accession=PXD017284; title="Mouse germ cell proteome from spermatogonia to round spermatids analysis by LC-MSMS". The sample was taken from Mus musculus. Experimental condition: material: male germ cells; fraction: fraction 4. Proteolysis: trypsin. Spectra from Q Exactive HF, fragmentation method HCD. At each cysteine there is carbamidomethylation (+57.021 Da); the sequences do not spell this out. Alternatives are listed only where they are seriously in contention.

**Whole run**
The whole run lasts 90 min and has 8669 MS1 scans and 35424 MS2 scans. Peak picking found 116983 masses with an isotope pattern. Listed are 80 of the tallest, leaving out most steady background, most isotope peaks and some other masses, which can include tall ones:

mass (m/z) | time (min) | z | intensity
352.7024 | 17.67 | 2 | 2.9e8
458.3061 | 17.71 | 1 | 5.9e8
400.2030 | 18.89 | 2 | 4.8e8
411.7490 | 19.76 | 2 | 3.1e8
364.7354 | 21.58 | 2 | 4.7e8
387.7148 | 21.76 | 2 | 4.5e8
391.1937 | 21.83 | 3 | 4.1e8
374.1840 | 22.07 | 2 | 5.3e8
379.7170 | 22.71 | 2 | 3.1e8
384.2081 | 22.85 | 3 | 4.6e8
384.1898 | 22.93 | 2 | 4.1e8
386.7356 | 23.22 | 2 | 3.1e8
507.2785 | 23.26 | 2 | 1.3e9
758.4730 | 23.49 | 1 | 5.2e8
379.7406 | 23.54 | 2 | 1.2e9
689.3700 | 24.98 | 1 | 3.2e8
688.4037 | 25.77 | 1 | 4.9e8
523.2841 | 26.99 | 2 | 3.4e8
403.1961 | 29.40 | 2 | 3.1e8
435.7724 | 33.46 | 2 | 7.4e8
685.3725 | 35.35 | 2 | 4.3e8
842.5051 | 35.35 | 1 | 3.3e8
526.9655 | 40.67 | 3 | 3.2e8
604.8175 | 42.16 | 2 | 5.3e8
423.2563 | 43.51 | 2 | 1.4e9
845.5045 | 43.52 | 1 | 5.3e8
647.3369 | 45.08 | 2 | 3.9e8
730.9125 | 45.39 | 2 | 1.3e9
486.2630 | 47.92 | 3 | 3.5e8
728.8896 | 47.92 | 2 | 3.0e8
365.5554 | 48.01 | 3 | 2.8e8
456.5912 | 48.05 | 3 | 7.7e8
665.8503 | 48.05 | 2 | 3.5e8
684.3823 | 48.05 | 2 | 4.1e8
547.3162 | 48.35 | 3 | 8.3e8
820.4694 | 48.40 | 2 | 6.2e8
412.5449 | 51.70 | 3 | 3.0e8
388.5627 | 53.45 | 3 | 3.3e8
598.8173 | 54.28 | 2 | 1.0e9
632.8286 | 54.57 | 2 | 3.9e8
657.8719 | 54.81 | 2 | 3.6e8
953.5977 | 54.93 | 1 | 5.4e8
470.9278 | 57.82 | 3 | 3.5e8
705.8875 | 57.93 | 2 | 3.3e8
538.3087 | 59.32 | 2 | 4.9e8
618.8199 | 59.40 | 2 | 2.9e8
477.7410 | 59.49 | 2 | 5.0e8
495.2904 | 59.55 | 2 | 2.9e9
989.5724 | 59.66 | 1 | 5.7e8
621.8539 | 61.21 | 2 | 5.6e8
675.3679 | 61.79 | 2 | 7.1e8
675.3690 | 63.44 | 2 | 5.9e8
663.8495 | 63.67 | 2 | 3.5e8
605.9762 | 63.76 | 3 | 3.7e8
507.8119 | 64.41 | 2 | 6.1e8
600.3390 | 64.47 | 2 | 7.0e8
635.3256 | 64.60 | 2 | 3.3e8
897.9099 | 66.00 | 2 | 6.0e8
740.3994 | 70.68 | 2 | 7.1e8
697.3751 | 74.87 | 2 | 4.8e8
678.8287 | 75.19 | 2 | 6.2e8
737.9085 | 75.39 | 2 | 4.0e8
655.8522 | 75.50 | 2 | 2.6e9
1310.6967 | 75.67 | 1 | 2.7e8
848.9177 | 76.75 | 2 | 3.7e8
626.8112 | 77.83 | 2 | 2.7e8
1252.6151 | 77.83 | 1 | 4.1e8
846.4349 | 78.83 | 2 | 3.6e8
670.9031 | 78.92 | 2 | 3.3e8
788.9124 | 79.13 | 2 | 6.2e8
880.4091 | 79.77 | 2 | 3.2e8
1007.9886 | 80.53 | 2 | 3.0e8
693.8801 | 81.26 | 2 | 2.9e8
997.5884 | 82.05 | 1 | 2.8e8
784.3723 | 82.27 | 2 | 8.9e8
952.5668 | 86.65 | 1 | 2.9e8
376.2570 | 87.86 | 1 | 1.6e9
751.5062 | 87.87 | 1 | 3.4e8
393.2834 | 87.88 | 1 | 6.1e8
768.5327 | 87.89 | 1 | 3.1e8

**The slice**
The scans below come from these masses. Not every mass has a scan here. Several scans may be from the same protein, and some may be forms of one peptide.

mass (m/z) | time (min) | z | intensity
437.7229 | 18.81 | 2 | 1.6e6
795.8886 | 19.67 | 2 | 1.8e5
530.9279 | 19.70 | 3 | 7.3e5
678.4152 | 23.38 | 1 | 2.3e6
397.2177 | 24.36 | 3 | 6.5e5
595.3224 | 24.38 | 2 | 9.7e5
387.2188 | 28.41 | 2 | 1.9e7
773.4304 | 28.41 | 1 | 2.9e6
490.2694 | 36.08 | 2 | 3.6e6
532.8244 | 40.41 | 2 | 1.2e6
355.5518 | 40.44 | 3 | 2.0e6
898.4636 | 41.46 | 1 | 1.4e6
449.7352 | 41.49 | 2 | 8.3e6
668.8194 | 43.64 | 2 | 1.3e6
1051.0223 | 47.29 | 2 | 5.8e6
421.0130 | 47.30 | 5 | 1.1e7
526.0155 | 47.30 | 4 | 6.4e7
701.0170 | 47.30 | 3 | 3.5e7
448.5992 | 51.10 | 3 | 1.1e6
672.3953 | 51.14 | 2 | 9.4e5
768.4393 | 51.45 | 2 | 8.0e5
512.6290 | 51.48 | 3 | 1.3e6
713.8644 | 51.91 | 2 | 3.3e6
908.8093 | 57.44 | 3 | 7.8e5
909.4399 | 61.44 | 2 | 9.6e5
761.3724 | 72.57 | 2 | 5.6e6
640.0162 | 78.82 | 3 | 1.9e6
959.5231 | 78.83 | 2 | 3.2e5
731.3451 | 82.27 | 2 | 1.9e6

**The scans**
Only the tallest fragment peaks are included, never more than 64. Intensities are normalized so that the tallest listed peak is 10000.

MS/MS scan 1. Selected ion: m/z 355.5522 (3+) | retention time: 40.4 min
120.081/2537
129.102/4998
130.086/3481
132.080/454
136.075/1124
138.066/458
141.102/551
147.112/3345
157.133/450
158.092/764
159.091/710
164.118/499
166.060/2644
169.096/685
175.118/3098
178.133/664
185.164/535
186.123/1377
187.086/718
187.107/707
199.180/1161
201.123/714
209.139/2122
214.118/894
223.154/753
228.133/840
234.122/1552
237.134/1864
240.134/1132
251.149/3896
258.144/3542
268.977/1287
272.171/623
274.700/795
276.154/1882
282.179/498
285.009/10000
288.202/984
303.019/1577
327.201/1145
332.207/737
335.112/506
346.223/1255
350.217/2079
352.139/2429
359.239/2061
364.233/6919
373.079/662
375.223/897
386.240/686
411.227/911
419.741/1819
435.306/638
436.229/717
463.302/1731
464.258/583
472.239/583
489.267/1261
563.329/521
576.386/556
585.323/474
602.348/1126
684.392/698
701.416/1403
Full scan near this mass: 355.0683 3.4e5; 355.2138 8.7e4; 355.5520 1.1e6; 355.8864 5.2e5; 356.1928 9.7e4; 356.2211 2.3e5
Putative peptide: LIHVLNVEK
Match confidence: 0.99
Protein: WD repeat-containing protein 62 (Wdr62, Q3U3T8)
Assignments:
m/z 129.102: y1-H2O
m/z 130.086: y1-NH3
m/z 147.112: y1
m/z 199.180: a2
m/z 258.144: y2-H2O
m/z 276.154: y2
m/z 327.201: internal-VLN
m/z 346.223: b3-H2O
m/z 350.217: internal-IHV
m/z 364.233: b3
m/z 375.223: y3
m/z 411.227: y7-NH3(2+)
m/z 419.741: y7(2+)
m/z 435.306: a4
m/z 463.302: b4
m/z 464.258: internal-HVLN
m/z 472.239: y4-NH3
m/z 489.267: y4
m/z 576.386: b5
m/z 585.323: y5-NH3
m/z 602.348: y5
m/z 684.392: y6-NH3
m/z 701.416: y6

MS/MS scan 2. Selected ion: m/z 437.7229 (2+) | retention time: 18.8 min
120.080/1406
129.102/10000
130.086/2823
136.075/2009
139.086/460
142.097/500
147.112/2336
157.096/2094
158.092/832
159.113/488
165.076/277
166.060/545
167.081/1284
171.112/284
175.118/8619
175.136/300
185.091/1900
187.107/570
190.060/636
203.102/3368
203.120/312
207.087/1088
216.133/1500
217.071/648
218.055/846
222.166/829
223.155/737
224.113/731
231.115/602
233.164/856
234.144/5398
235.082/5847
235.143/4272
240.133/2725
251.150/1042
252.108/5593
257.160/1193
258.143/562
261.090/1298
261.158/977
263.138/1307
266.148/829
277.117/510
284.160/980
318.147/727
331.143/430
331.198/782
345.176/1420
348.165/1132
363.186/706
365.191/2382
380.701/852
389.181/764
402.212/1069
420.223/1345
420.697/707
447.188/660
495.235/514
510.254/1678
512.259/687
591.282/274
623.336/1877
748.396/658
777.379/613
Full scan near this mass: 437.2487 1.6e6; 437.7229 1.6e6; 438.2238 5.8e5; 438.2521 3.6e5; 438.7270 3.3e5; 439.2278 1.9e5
Putative peptide: NHLFESK
Match confidence: 0.99
Protein: Peptidyl-prolyl cis-trans isomerase FKBP3 (Fkbp3, Q62446)
Assignments:
m/z 120.080: imm F
m/z 129.102: y1-H2O
m/z 130.086: y1-NH3
m/z 147.112: y1
m/z 216.133: y2-H2O
m/z 224.113: a2
m/z 234.144: y2
m/z 235.082: b2-NH3
m/z 252.108: b2
m/z 345.176: y3-H2O
m/z 348.165: b3-NH3
m/z 363.186: y3
m/z 365.191: b3
m/z 380.701: y6(2+)
m/z 495.235: b4-NH3
m/z 510.254: y4
m/z 512.259: b4
m/z 623.336: y5

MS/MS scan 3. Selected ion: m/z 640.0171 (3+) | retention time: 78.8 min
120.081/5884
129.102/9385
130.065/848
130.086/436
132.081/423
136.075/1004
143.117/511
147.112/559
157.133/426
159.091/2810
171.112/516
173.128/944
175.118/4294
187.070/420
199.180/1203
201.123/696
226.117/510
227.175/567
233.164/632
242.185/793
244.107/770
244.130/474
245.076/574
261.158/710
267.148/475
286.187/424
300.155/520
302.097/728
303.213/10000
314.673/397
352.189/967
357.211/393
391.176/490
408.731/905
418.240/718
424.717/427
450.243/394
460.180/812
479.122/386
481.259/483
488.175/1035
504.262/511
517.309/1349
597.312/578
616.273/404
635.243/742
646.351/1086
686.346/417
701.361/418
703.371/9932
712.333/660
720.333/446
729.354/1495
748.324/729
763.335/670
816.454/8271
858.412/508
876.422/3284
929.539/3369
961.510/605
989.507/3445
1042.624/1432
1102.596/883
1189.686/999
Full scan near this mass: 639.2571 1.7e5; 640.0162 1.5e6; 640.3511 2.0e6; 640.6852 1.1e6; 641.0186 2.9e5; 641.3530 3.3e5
Putative peptide: LKDEGWFLILGEVDKR
Match confidence: 0.98
Protein: Activating signal cointegrator 1 complex subunit 3 (Ascc3, E9PZJ8)
Assignments:
m/z 120.081: imm F
m/z 143.117: internal-LG-CO
m/z 159.091: imm W
m/z 171.112: internal-LG
m/z 175.118: y1
m/z 187.070: internal-EG
m/z 199.180: internal-LI-CO
m/z 227.175: internal-LI
m/z 233.164: internal-FL-CO
m/z 242.185: b2
m/z 244.107: internal-GW
m/z 244.130: internal-KD
m/z 245.076: internal-DE
m/z 261.158: internal-FL
m/z 286.187: y2-NH3
m/z 300.155: internal-LGE
m/z 302.097: internal-DEG
m/z 303.213: y2
m/z 314.673: y5-H2O(2+)
m/z 352.189: y6(2+)
m/z 357.211: b3
m/z 391.176: internal-GWF
m/z 408.731: y7(2+)
m/z 418.240: y3
m/z 488.175: internal-DEGW
m/z 504.262: internal-GWFL
m/z 517.309: y4
m/z 646.351: y5
m/z 686.346: y6-NH3
m/z 701.361: a6
m/z 703.371: y6
m/z 712.333: b6-NH3
m/z 729.354: b6
m/z 816.454: y7
m/z 858.412: b7-H2O
m/z 876.422: b7
m/z 929.539: y8
m/z 961.510: a8
m/z 989.507: b8
m/z 1042.624: y9
m/z 1102.596: b9
m/z 1189.686: y10

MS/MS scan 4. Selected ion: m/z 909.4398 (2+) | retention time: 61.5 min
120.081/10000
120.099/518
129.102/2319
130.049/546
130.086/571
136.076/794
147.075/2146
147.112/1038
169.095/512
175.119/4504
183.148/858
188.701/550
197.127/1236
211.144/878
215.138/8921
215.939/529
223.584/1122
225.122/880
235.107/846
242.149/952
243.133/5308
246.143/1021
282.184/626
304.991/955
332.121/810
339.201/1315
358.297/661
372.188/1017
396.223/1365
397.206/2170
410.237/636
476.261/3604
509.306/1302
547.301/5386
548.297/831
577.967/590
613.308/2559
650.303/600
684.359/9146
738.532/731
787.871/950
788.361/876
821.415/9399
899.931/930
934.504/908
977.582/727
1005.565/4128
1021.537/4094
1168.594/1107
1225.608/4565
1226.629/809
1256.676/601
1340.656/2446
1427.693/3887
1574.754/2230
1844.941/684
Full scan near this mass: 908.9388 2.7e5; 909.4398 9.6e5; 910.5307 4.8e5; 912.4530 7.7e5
Putative peptide: ELFSDGFSIHHAGMLR isolated at M+1
Match confidence: 0.99
Protein: Activating signal cointegrator 1 complex subunit 3 (Ascc3, E9PZJ8)
Assignments:
m/z 120.081: imm F
m/z 175.119: y1
m/z 215.138: a2
m/z 225.122: b2-H2O
m/z 235.107: internal-FS
m/z 243.133: b2
m/z 372.188: b3-H2O
m/z 476.261: y4
m/z 547.301: y5
m/z 613.308: y11(2+)
m/z 684.359: y6
m/z 787.871: y14(2+)
m/z 821.415: y7
m/z 899.931: p-H2O(2+)
m/z 934.504: y8
m/z 1021.537: y9
m/z 1168.594: y10
m/z 1225.608: y11
m/z 1340.656: y12
m/z 1427.693: y13
m/z 1574.754: y14

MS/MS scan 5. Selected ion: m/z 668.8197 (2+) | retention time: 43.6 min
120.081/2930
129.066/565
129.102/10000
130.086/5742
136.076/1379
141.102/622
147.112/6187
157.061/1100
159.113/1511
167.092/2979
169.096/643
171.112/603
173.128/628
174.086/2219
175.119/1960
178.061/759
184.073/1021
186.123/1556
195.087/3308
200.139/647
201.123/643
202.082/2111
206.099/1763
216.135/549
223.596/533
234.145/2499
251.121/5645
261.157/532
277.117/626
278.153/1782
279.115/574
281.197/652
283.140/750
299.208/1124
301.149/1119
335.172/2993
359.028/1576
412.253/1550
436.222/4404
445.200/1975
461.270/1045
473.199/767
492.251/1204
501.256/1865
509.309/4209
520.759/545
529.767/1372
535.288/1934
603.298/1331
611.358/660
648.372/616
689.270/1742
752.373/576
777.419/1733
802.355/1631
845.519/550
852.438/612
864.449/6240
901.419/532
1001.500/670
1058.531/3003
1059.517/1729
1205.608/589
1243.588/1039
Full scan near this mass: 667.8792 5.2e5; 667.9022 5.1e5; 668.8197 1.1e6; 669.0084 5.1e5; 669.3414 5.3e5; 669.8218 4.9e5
Putative peptide: MFGHSEIVTGMK
Match confidence: 0.99
Protein: WD repeat-containing protein 62 (Wdr62, Q3U3T8) (or a close relative)
Assignments:
m/z 120.081: imm F
m/z 129.102: y1-H2O
m/z 130.086: y1-NH3
m/z 147.112: y1
m/z 167.092: internal-GH-CO
m/z 173.128: internal-VT-CO
m/z 195.087: internal-GH
m/z 201.123: internal-VT
m/z 251.121: a2
m/z 278.153: y2
m/z 279.115: b2
m/z 335.172: y3
m/z 436.222: y4
m/z 445.200: a4
m/z 473.199: b4
m/z 492.251: y9-H2O(2+)
m/z 501.256: y9(2+)
m/z 520.759: y10-H2O(2+)
m/z 529.767: y10(2+)
m/z 535.288: y5
m/z 603.298: y11(2+)
m/z 648.372: y6
m/z 689.270: b6
m/z 777.419: y7
m/z 802.355: b7
m/z 864.449: y8
m/z 901.419: b8
m/z 1001.500: y9
m/z 1058.531: y10
m/z 1205.608: y11

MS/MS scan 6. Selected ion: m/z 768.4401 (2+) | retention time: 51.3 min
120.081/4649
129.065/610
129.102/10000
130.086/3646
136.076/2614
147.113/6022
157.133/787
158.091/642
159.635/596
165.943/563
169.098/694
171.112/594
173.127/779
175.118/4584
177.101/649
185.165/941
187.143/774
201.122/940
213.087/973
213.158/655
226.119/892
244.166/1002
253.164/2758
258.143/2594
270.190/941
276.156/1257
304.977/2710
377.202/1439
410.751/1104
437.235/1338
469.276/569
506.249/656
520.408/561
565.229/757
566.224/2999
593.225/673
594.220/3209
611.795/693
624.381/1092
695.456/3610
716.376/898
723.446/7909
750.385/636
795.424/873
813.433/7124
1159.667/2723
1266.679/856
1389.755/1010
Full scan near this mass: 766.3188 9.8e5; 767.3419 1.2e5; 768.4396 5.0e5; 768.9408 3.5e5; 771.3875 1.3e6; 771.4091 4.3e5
Putative peptide: LRPGSLVPPLETEK
Match confidence: 0.99
Protein: Snf2-related CREBBP activator protein (Srcap, A0A087WQ44)
Assignments:
m/z 129.102: y1-H2O
m/z 130.086: y1-NH3
m/z 147.113: y1
m/z 173.127: internal-SL-CO
m/z 185.165: internal-LV-CO
m/z 201.122: internal-SL
m/z 213.158: internal-LV
m/z 253.164: b2-NH3
m/z 258.143: y2-H2O
m/z 270.190: b2
m/z 276.156: y2
m/z 377.202: y3
m/z 410.751: b8(2+)
m/z 437.235: internal-PPLE
m/z 506.249: y4
m/z 624.381: b6
m/z 695.456: a7
m/z 716.376: y6
m/z 723.446: b7
m/z 795.424: y7-H2O
m/z 813.433: y7
m/z 1159.667: b11
m/z 1266.679: y12
m/z 1389.755: b13

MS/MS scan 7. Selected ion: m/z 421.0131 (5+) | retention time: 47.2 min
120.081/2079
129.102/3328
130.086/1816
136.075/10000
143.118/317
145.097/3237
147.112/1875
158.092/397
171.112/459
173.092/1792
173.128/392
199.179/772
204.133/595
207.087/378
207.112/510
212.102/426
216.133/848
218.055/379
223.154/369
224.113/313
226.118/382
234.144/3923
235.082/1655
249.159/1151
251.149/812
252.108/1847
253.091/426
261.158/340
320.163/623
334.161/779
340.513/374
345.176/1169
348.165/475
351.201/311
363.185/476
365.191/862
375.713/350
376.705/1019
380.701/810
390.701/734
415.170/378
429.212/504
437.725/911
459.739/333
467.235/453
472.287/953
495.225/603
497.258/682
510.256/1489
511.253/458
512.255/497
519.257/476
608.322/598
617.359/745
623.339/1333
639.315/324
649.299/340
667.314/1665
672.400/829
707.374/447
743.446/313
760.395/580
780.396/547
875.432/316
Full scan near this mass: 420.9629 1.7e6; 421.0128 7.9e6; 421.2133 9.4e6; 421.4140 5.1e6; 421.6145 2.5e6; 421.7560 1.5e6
Compared with scan 2, the neutral mass is about 1226.60 Da heavier. Recurring here: scan 2's y1, y2, y3, y4, y5 and y6(2+).
Putative peptide: TANKDHLVNAYNHLFESK
Match confidence: 0.99
Protein: Peptidyl-prolyl cis-trans isomerase FKBP3 (Fkbp3, Q62446)
Assignments:
m/z 120.081: imm F
m/z 129.102: y1-H2O
m/z 130.086: y1-NH3
m/z 136.075: imm Y
m/z 145.097: a2
m/z 147.112: y1
m/z 173.092: b2
m/z 216.133: y2-H2O
m/z 223.154: internal-HL-CO
m/z 224.113: internal-NH-CO
m/z 234.144: y2
m/z 251.149: internal-HL
m/z 252.108: internal-NH
m/z 253.091: internal-DH
m/z 261.158: internal-LF
m/z 334.161: b6(2+)
m/z 345.176: y3-H2O
m/z 363.185: y3
m/z 365.191: internal-NHL
m/z 380.701: y6(2+)
m/z 390.701: b7(2+)
m/z 415.170: internal-YNH
m/z 429.212: y7-NH3(2+)
m/z 437.725: y7(2+)
m/z 497.258: b9(2+)
m/z 510.256: y4
m/z 519.257: y8(2+)
m/z 623.339: y5
m/z 639.315: a6
m/z 649.299: b6-H2O
m/z 667.314: b6
m/z 760.395: y6
m/z 780.396: b7

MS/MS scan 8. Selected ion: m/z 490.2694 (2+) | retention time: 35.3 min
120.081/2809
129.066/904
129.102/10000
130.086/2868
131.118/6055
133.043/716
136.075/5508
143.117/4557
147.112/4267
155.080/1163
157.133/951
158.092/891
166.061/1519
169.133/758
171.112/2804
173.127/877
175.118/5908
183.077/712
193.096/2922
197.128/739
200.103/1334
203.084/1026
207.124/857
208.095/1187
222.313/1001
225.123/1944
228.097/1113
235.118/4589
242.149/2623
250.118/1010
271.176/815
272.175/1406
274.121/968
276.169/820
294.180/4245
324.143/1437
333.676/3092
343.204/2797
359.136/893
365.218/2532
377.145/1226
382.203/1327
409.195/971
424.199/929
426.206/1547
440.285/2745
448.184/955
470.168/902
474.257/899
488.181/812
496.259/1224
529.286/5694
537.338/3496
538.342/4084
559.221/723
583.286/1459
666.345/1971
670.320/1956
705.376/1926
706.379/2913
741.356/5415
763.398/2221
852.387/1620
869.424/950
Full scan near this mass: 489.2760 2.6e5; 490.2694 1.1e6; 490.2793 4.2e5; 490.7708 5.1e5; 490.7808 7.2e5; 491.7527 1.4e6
Putative peptide: KFIEWTR
Match confidence: 0.55
Protein: Serpin B6 (Serpinb6, Q60854), if the peptide is right
Assignments:
m/z 120.081: imm F
m/z 158.092: y1-NH3
m/z 175.118: y1
m/z 276.169: b2

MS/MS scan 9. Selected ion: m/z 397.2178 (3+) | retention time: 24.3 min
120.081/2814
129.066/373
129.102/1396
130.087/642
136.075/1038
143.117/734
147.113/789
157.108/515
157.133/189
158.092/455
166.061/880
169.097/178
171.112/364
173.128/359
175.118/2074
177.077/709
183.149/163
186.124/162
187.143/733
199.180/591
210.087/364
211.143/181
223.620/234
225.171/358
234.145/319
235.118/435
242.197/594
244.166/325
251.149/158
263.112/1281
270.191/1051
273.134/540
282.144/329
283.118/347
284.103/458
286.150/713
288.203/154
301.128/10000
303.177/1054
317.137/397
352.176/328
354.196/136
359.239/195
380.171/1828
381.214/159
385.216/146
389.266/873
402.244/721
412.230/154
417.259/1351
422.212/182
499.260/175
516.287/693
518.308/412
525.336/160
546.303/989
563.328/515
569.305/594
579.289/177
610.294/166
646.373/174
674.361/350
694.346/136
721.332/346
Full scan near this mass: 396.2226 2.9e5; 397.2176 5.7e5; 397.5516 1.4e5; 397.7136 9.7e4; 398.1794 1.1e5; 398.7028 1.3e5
Putative peptide: RLFEQNVQR
Match confidence: 0.99
Protein: NEDD8-conjugating enzyme Ubc12 (Ube2m, P61082)
Assignments:
m/z 120.081: imm F
m/z 157.108: y1-H2O
m/z 158.092: y1-NH3
m/z 175.118: y1
m/z 242.197: a2
m/z 270.191: b2
m/z 286.150: y2-NH3
m/z 303.177: y2
m/z 385.216: y3-NH3
m/z 389.266: a3
m/z 402.244: y3
m/z 417.259: b3
m/z 499.260: y4-NH3
m/z 516.287: y4
m/z 518.308: a4
m/z 546.303: b4
m/z 674.361: b5

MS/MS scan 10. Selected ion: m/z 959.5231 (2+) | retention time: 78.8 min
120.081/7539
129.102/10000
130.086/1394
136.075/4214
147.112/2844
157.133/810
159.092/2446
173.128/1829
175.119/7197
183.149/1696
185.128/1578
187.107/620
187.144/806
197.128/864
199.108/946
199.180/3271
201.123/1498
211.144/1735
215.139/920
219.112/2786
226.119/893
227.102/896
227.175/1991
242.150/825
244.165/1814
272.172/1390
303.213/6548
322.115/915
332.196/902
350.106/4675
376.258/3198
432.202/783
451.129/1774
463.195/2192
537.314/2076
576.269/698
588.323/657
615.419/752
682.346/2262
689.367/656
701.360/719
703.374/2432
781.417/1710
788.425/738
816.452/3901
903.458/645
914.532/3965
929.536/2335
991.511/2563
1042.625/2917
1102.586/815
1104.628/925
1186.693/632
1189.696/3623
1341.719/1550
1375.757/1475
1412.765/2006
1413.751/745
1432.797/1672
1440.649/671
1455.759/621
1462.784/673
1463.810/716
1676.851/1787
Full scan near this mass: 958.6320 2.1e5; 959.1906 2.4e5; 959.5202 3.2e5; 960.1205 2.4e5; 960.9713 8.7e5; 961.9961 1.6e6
The same neutral mass as scan 3, in a different charge state and at about the same time. The peaks in common include that scan's b9, y1, y2, y6, y7, y8, y9 and y10.
Putative peptide: LKDEGWFLILGEVDKR
Match confidence: 0.98
Protein: Activating signal cointegrator 1 complex subunit 3 (Ascc3, E9PZJ8)
Assignments:
m/z 120.081: imm F
m/z 159.092: imm W
m/z 175.119: y1
m/z 303.213: y2
m/z 703.374: y6
m/z 781.417: y13(2+)
m/z 816.452: y7
m/z 929.536: y8
m/z 1042.625: y9
m/z 1102.586: b9
m/z 1189.696: y10
m/z 1375.757: y11
m/z 1432.797: y12
m/z 1676.851: y14

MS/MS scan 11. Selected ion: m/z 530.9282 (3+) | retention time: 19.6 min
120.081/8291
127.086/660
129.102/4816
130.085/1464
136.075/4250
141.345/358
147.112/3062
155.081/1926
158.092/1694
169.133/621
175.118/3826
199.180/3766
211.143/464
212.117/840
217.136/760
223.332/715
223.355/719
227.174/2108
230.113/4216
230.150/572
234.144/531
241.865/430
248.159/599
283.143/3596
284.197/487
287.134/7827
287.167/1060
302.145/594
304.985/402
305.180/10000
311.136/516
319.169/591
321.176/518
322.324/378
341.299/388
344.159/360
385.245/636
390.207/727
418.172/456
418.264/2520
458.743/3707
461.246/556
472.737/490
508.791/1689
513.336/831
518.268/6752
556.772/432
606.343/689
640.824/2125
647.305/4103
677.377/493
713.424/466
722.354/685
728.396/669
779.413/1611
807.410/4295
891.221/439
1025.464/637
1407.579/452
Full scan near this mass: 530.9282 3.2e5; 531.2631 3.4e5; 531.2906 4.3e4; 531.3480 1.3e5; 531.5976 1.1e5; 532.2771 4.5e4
Putative peptide: FYVRPSGHEGAASGR
Match confidence: 0.99
Protein: Phosphoribosylformylglycinamidine synthase (Pfas, Q5SUR0)
Assignments:
m/z 120.081: imm F
m/z 136.075: imm Y
m/z 158.092: y1-NH3
m/z 175.118: y1
m/z 230.113: internal-AAS
m/z 283.143: a2
m/z 287.134: internal-GAAS
m/z 302.145: y3-NH3
m/z 311.136: b2
m/z 319.169: y3
m/z 390.207: y4
m/z 461.246: y5
m/z 472.737: b8(2+)
m/z 518.268: y6
m/z 556.772: b10-H2O(2+)
m/z 640.824: y13(2+)
m/z 647.305: y7
m/z 722.354: y14(2+)
m/z 779.413: a7
m/z 807.410: b7
m/z 1025.464: y11

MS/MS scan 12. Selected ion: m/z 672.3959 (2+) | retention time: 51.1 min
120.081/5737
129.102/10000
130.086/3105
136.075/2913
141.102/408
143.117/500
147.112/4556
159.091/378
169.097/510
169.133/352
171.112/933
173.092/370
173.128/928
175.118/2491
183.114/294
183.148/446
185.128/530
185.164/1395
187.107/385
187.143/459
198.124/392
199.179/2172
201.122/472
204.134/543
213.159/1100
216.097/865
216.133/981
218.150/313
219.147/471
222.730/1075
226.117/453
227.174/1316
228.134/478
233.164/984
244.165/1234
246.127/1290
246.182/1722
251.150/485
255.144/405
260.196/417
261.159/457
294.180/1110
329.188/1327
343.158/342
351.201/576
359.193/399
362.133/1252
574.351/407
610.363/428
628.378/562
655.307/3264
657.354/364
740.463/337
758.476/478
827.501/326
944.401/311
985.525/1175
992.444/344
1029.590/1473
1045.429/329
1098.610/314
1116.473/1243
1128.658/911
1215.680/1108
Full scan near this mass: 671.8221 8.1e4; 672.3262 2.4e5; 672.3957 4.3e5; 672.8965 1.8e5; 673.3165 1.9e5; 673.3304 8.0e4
Putative peptide: KSVGDVALSQIVK
Match confidence: 0.99
Protein: Activating signal cointegrator 1 complex subunit 3 (Ascc3, E9PZJ8)
Assignments:
m/z 129.102: y1-H2O
m/z 130.086: y1-NH3
m/z 147.112: y1
m/z 198.124: b2-H2O
m/z 216.133: b2
m/z 246.182: y2
m/z 343.158: internal-GDVA
m/z 574.351: y5
m/z 657.354: b7
m/z 740.463: y7-H2O
m/z 758.476: y7
m/z 985.525: b10
m/z 1029.590: y10
m/z 1098.610: b11
m/z 1128.658: y11
m/z 1215.680: y12

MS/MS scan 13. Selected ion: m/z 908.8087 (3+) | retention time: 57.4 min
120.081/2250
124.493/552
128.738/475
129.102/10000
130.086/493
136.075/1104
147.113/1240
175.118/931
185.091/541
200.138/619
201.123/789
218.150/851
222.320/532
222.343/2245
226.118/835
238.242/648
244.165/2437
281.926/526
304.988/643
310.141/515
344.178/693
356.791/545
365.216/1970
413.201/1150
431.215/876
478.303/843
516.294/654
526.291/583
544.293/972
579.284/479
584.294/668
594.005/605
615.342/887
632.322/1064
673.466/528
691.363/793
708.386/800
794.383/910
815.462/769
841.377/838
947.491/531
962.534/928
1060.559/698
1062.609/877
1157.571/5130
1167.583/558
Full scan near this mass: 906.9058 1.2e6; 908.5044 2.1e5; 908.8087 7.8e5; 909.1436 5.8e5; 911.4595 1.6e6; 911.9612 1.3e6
Putative peptide: KATGSAVSIFVYDVKPGAEEQTQVAK isolated at M+1
Match confidence: 0.90
Protein: N-terminal kinase-like protein (Scyl1, Q9EQC5)
Assignments:
m/z 120.081: imm F
m/z 129.102: y1-H2O
m/z 130.086: y1-NH3
m/z 136.075: imm Y
m/z 147.113: y1
m/z 200.138: b2
m/z 201.123: y2-NH3
m/z 218.150: y2
m/z 226.118: internal-PGA
m/z 579.284: y11(2+)
m/z 615.342: b7
m/z 815.462: b9
m/z 962.534: b10
m/z 1157.571: y11

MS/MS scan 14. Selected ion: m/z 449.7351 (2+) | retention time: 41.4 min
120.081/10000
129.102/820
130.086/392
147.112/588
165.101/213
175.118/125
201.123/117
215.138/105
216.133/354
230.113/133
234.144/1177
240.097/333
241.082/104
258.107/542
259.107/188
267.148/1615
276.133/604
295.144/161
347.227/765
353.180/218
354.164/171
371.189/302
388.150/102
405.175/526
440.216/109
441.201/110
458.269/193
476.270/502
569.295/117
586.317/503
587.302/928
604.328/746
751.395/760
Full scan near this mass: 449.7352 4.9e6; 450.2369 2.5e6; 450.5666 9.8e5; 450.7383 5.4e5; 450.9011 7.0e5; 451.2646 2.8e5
Putative peptide: FFQELSK
Match confidence: 0.99
Protein: N-terminal kinase-like protein (Scyl1, Q9EQC5)
Assignments:
m/z 120.081: imm F
m/z 129.102: y1-H2O
m/z 130.086: y1-NH3
m/z 147.112: y1
m/z 201.123: internal-LS
m/z 216.133: y2-H2O
m/z 230.113: internal-QE-CO
m/z 234.144: y2
m/z 240.097: internal-QE-H2O
m/z 258.107: internal-QE
m/z 267.148: a2
m/z 276.133: internal-FQ
m/z 295.144: b2
m/z 347.227: y3
m/z 353.180: internal-QEL-H2O
m/z 371.189: internal-QEL
m/z 405.175: internal-FQE
m/z 476.270: y4
m/z 586.317: y5-H2O
m/z 587.302: y5-NH3
m/z 604.328: y5
m/z 751.395: y6

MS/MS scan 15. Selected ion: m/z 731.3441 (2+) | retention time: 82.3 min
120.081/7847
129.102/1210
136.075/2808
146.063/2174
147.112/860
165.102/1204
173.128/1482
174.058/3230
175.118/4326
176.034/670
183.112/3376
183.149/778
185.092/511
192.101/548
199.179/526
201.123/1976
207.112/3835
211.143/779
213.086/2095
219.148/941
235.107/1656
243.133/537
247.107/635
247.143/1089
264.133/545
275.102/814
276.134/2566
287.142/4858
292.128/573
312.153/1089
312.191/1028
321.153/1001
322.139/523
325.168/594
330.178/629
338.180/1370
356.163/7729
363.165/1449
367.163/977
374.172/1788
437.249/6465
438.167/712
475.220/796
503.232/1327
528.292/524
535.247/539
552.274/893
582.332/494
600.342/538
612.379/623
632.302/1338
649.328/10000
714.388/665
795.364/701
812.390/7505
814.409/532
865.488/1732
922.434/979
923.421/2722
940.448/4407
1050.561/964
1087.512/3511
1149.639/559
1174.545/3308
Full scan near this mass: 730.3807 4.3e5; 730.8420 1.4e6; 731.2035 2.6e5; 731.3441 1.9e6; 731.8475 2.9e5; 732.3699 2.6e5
Putative peptide: unassigned

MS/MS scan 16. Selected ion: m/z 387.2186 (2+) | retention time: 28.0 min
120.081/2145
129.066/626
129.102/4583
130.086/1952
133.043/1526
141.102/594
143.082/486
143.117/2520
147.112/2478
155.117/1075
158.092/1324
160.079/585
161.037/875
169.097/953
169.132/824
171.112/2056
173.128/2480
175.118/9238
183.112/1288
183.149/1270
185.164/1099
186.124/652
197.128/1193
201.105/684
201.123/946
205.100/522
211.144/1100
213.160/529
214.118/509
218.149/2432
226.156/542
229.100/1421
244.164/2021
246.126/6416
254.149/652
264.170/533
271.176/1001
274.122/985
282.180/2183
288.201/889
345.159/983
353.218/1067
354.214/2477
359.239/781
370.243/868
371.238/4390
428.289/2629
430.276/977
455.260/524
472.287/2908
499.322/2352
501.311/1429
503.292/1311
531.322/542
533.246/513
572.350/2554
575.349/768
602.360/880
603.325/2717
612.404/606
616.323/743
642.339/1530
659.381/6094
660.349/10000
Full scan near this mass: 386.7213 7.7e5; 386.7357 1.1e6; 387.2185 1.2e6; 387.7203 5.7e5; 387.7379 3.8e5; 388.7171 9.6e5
Putative peptide: LGMTPVR
Match confidence: 0.99
Protein: Structural maintenance of chromosomes flexible hinge domain-containing protein 1 (Smchd1, Q6P5D8)
Assignments:
m/z 143.117: a2
m/z 158.092: y1-NH3
m/z 171.112: b2
m/z 175.118: y1
m/z 354.214: y3-NH3
m/z 371.238: y3
m/z 455.260: y4-NH3
m/z 472.287: y4
m/z 603.325: y5
m/z 642.339: y6-H2O
m/z 660.349: y6

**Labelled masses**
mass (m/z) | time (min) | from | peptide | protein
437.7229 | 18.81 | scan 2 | NHLFESK | Fkbp3
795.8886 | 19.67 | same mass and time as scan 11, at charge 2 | FYVRPSGHEGAASGR | Pfas
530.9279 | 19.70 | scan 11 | FYVRPSGHEGAASGR | Pfas
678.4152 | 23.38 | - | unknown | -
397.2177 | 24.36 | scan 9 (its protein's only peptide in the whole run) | RLFEQNVQR | Ube2m (rests on one peptide)
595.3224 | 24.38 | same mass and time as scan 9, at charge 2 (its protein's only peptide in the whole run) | RLFEQNVQR | Ube2m (rests on one peptide)
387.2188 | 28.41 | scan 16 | LGMTPVR | Smchd1
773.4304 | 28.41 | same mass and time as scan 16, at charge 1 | LGMTPVR | Smchd1
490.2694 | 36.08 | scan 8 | KFIEWTR (uncertain) | Serpinb6, if the peptide is right
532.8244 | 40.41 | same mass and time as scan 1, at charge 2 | LIHVLNVEK | Wdr62
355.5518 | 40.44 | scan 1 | LIHVLNVEK | Wdr62
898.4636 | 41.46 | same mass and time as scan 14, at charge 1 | FFQELSK | Scyl1
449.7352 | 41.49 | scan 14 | FFQELSK | Scyl1
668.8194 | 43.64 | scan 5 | MFGHSEIVTGMK | Wdr62 (or a close relative)
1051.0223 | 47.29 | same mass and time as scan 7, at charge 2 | TANKDHLVNAYNHLFESK | Fkbp3
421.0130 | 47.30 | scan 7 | TANKDHLVNAYNHLFESK | Fkbp3
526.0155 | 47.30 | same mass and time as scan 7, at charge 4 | TANKDHLVNAYNHLFESK | Fkbp3
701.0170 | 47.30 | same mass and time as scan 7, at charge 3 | TANKDHLVNAYNHLFESK | Fkbp3
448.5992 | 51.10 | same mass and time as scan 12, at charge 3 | KSVGDVALSQIVK | Ascc3
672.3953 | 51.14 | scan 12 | KSVGDVALSQIVK | Ascc3
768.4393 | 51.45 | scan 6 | LRPGSLVPPLETEK | Srcap
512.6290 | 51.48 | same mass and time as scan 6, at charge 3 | LRPGSLVPPLETEK | Srcap
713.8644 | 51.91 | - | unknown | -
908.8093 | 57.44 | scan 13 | KATGSAVSIFVYDVKPGAEEQTQVAK isolated at M+1 | Scyl1
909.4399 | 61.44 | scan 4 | ELFSDGFSIHHAGMLR isolated at M+1 | Ascc3
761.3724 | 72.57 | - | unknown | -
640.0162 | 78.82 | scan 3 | LKDEGWFLILGEVDKR | Ascc3
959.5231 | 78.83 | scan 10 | LKDEGWFLILGEVDKR | Ascc3
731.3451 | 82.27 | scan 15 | unknown | -

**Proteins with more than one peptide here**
- Scans 1 and 5: 2 peptides of WD repeat-containing protein 62 (Wdr62, Q3U3T8). These scans cover residues 560-568 and 711-722 of its 1523 residues. 1 of the peptides could also come from a close relative.
- Scans 2 and 7: 2 peptides of Peptidyl-prolyl cis-trans isomerase FKBP3 (Fkbp3, Q62446). These scans cover residues 53-70 of its 224 residues.
- Scans 3, 4, 10 and 12: 3 peptides of Activating signal cointegrator 1 complex subunit 3 (Ascc3, E9PZJ8). These scans cover residues 595-607, 774-789 and 2111-2126 of its 2198 residues.
- Scans 13 and 14: 2 peptides of N-terminal kinase-like protein (Scyl1, Q9EQC5). These scans cover residues 37-62 and 293-299 of its 806 residues.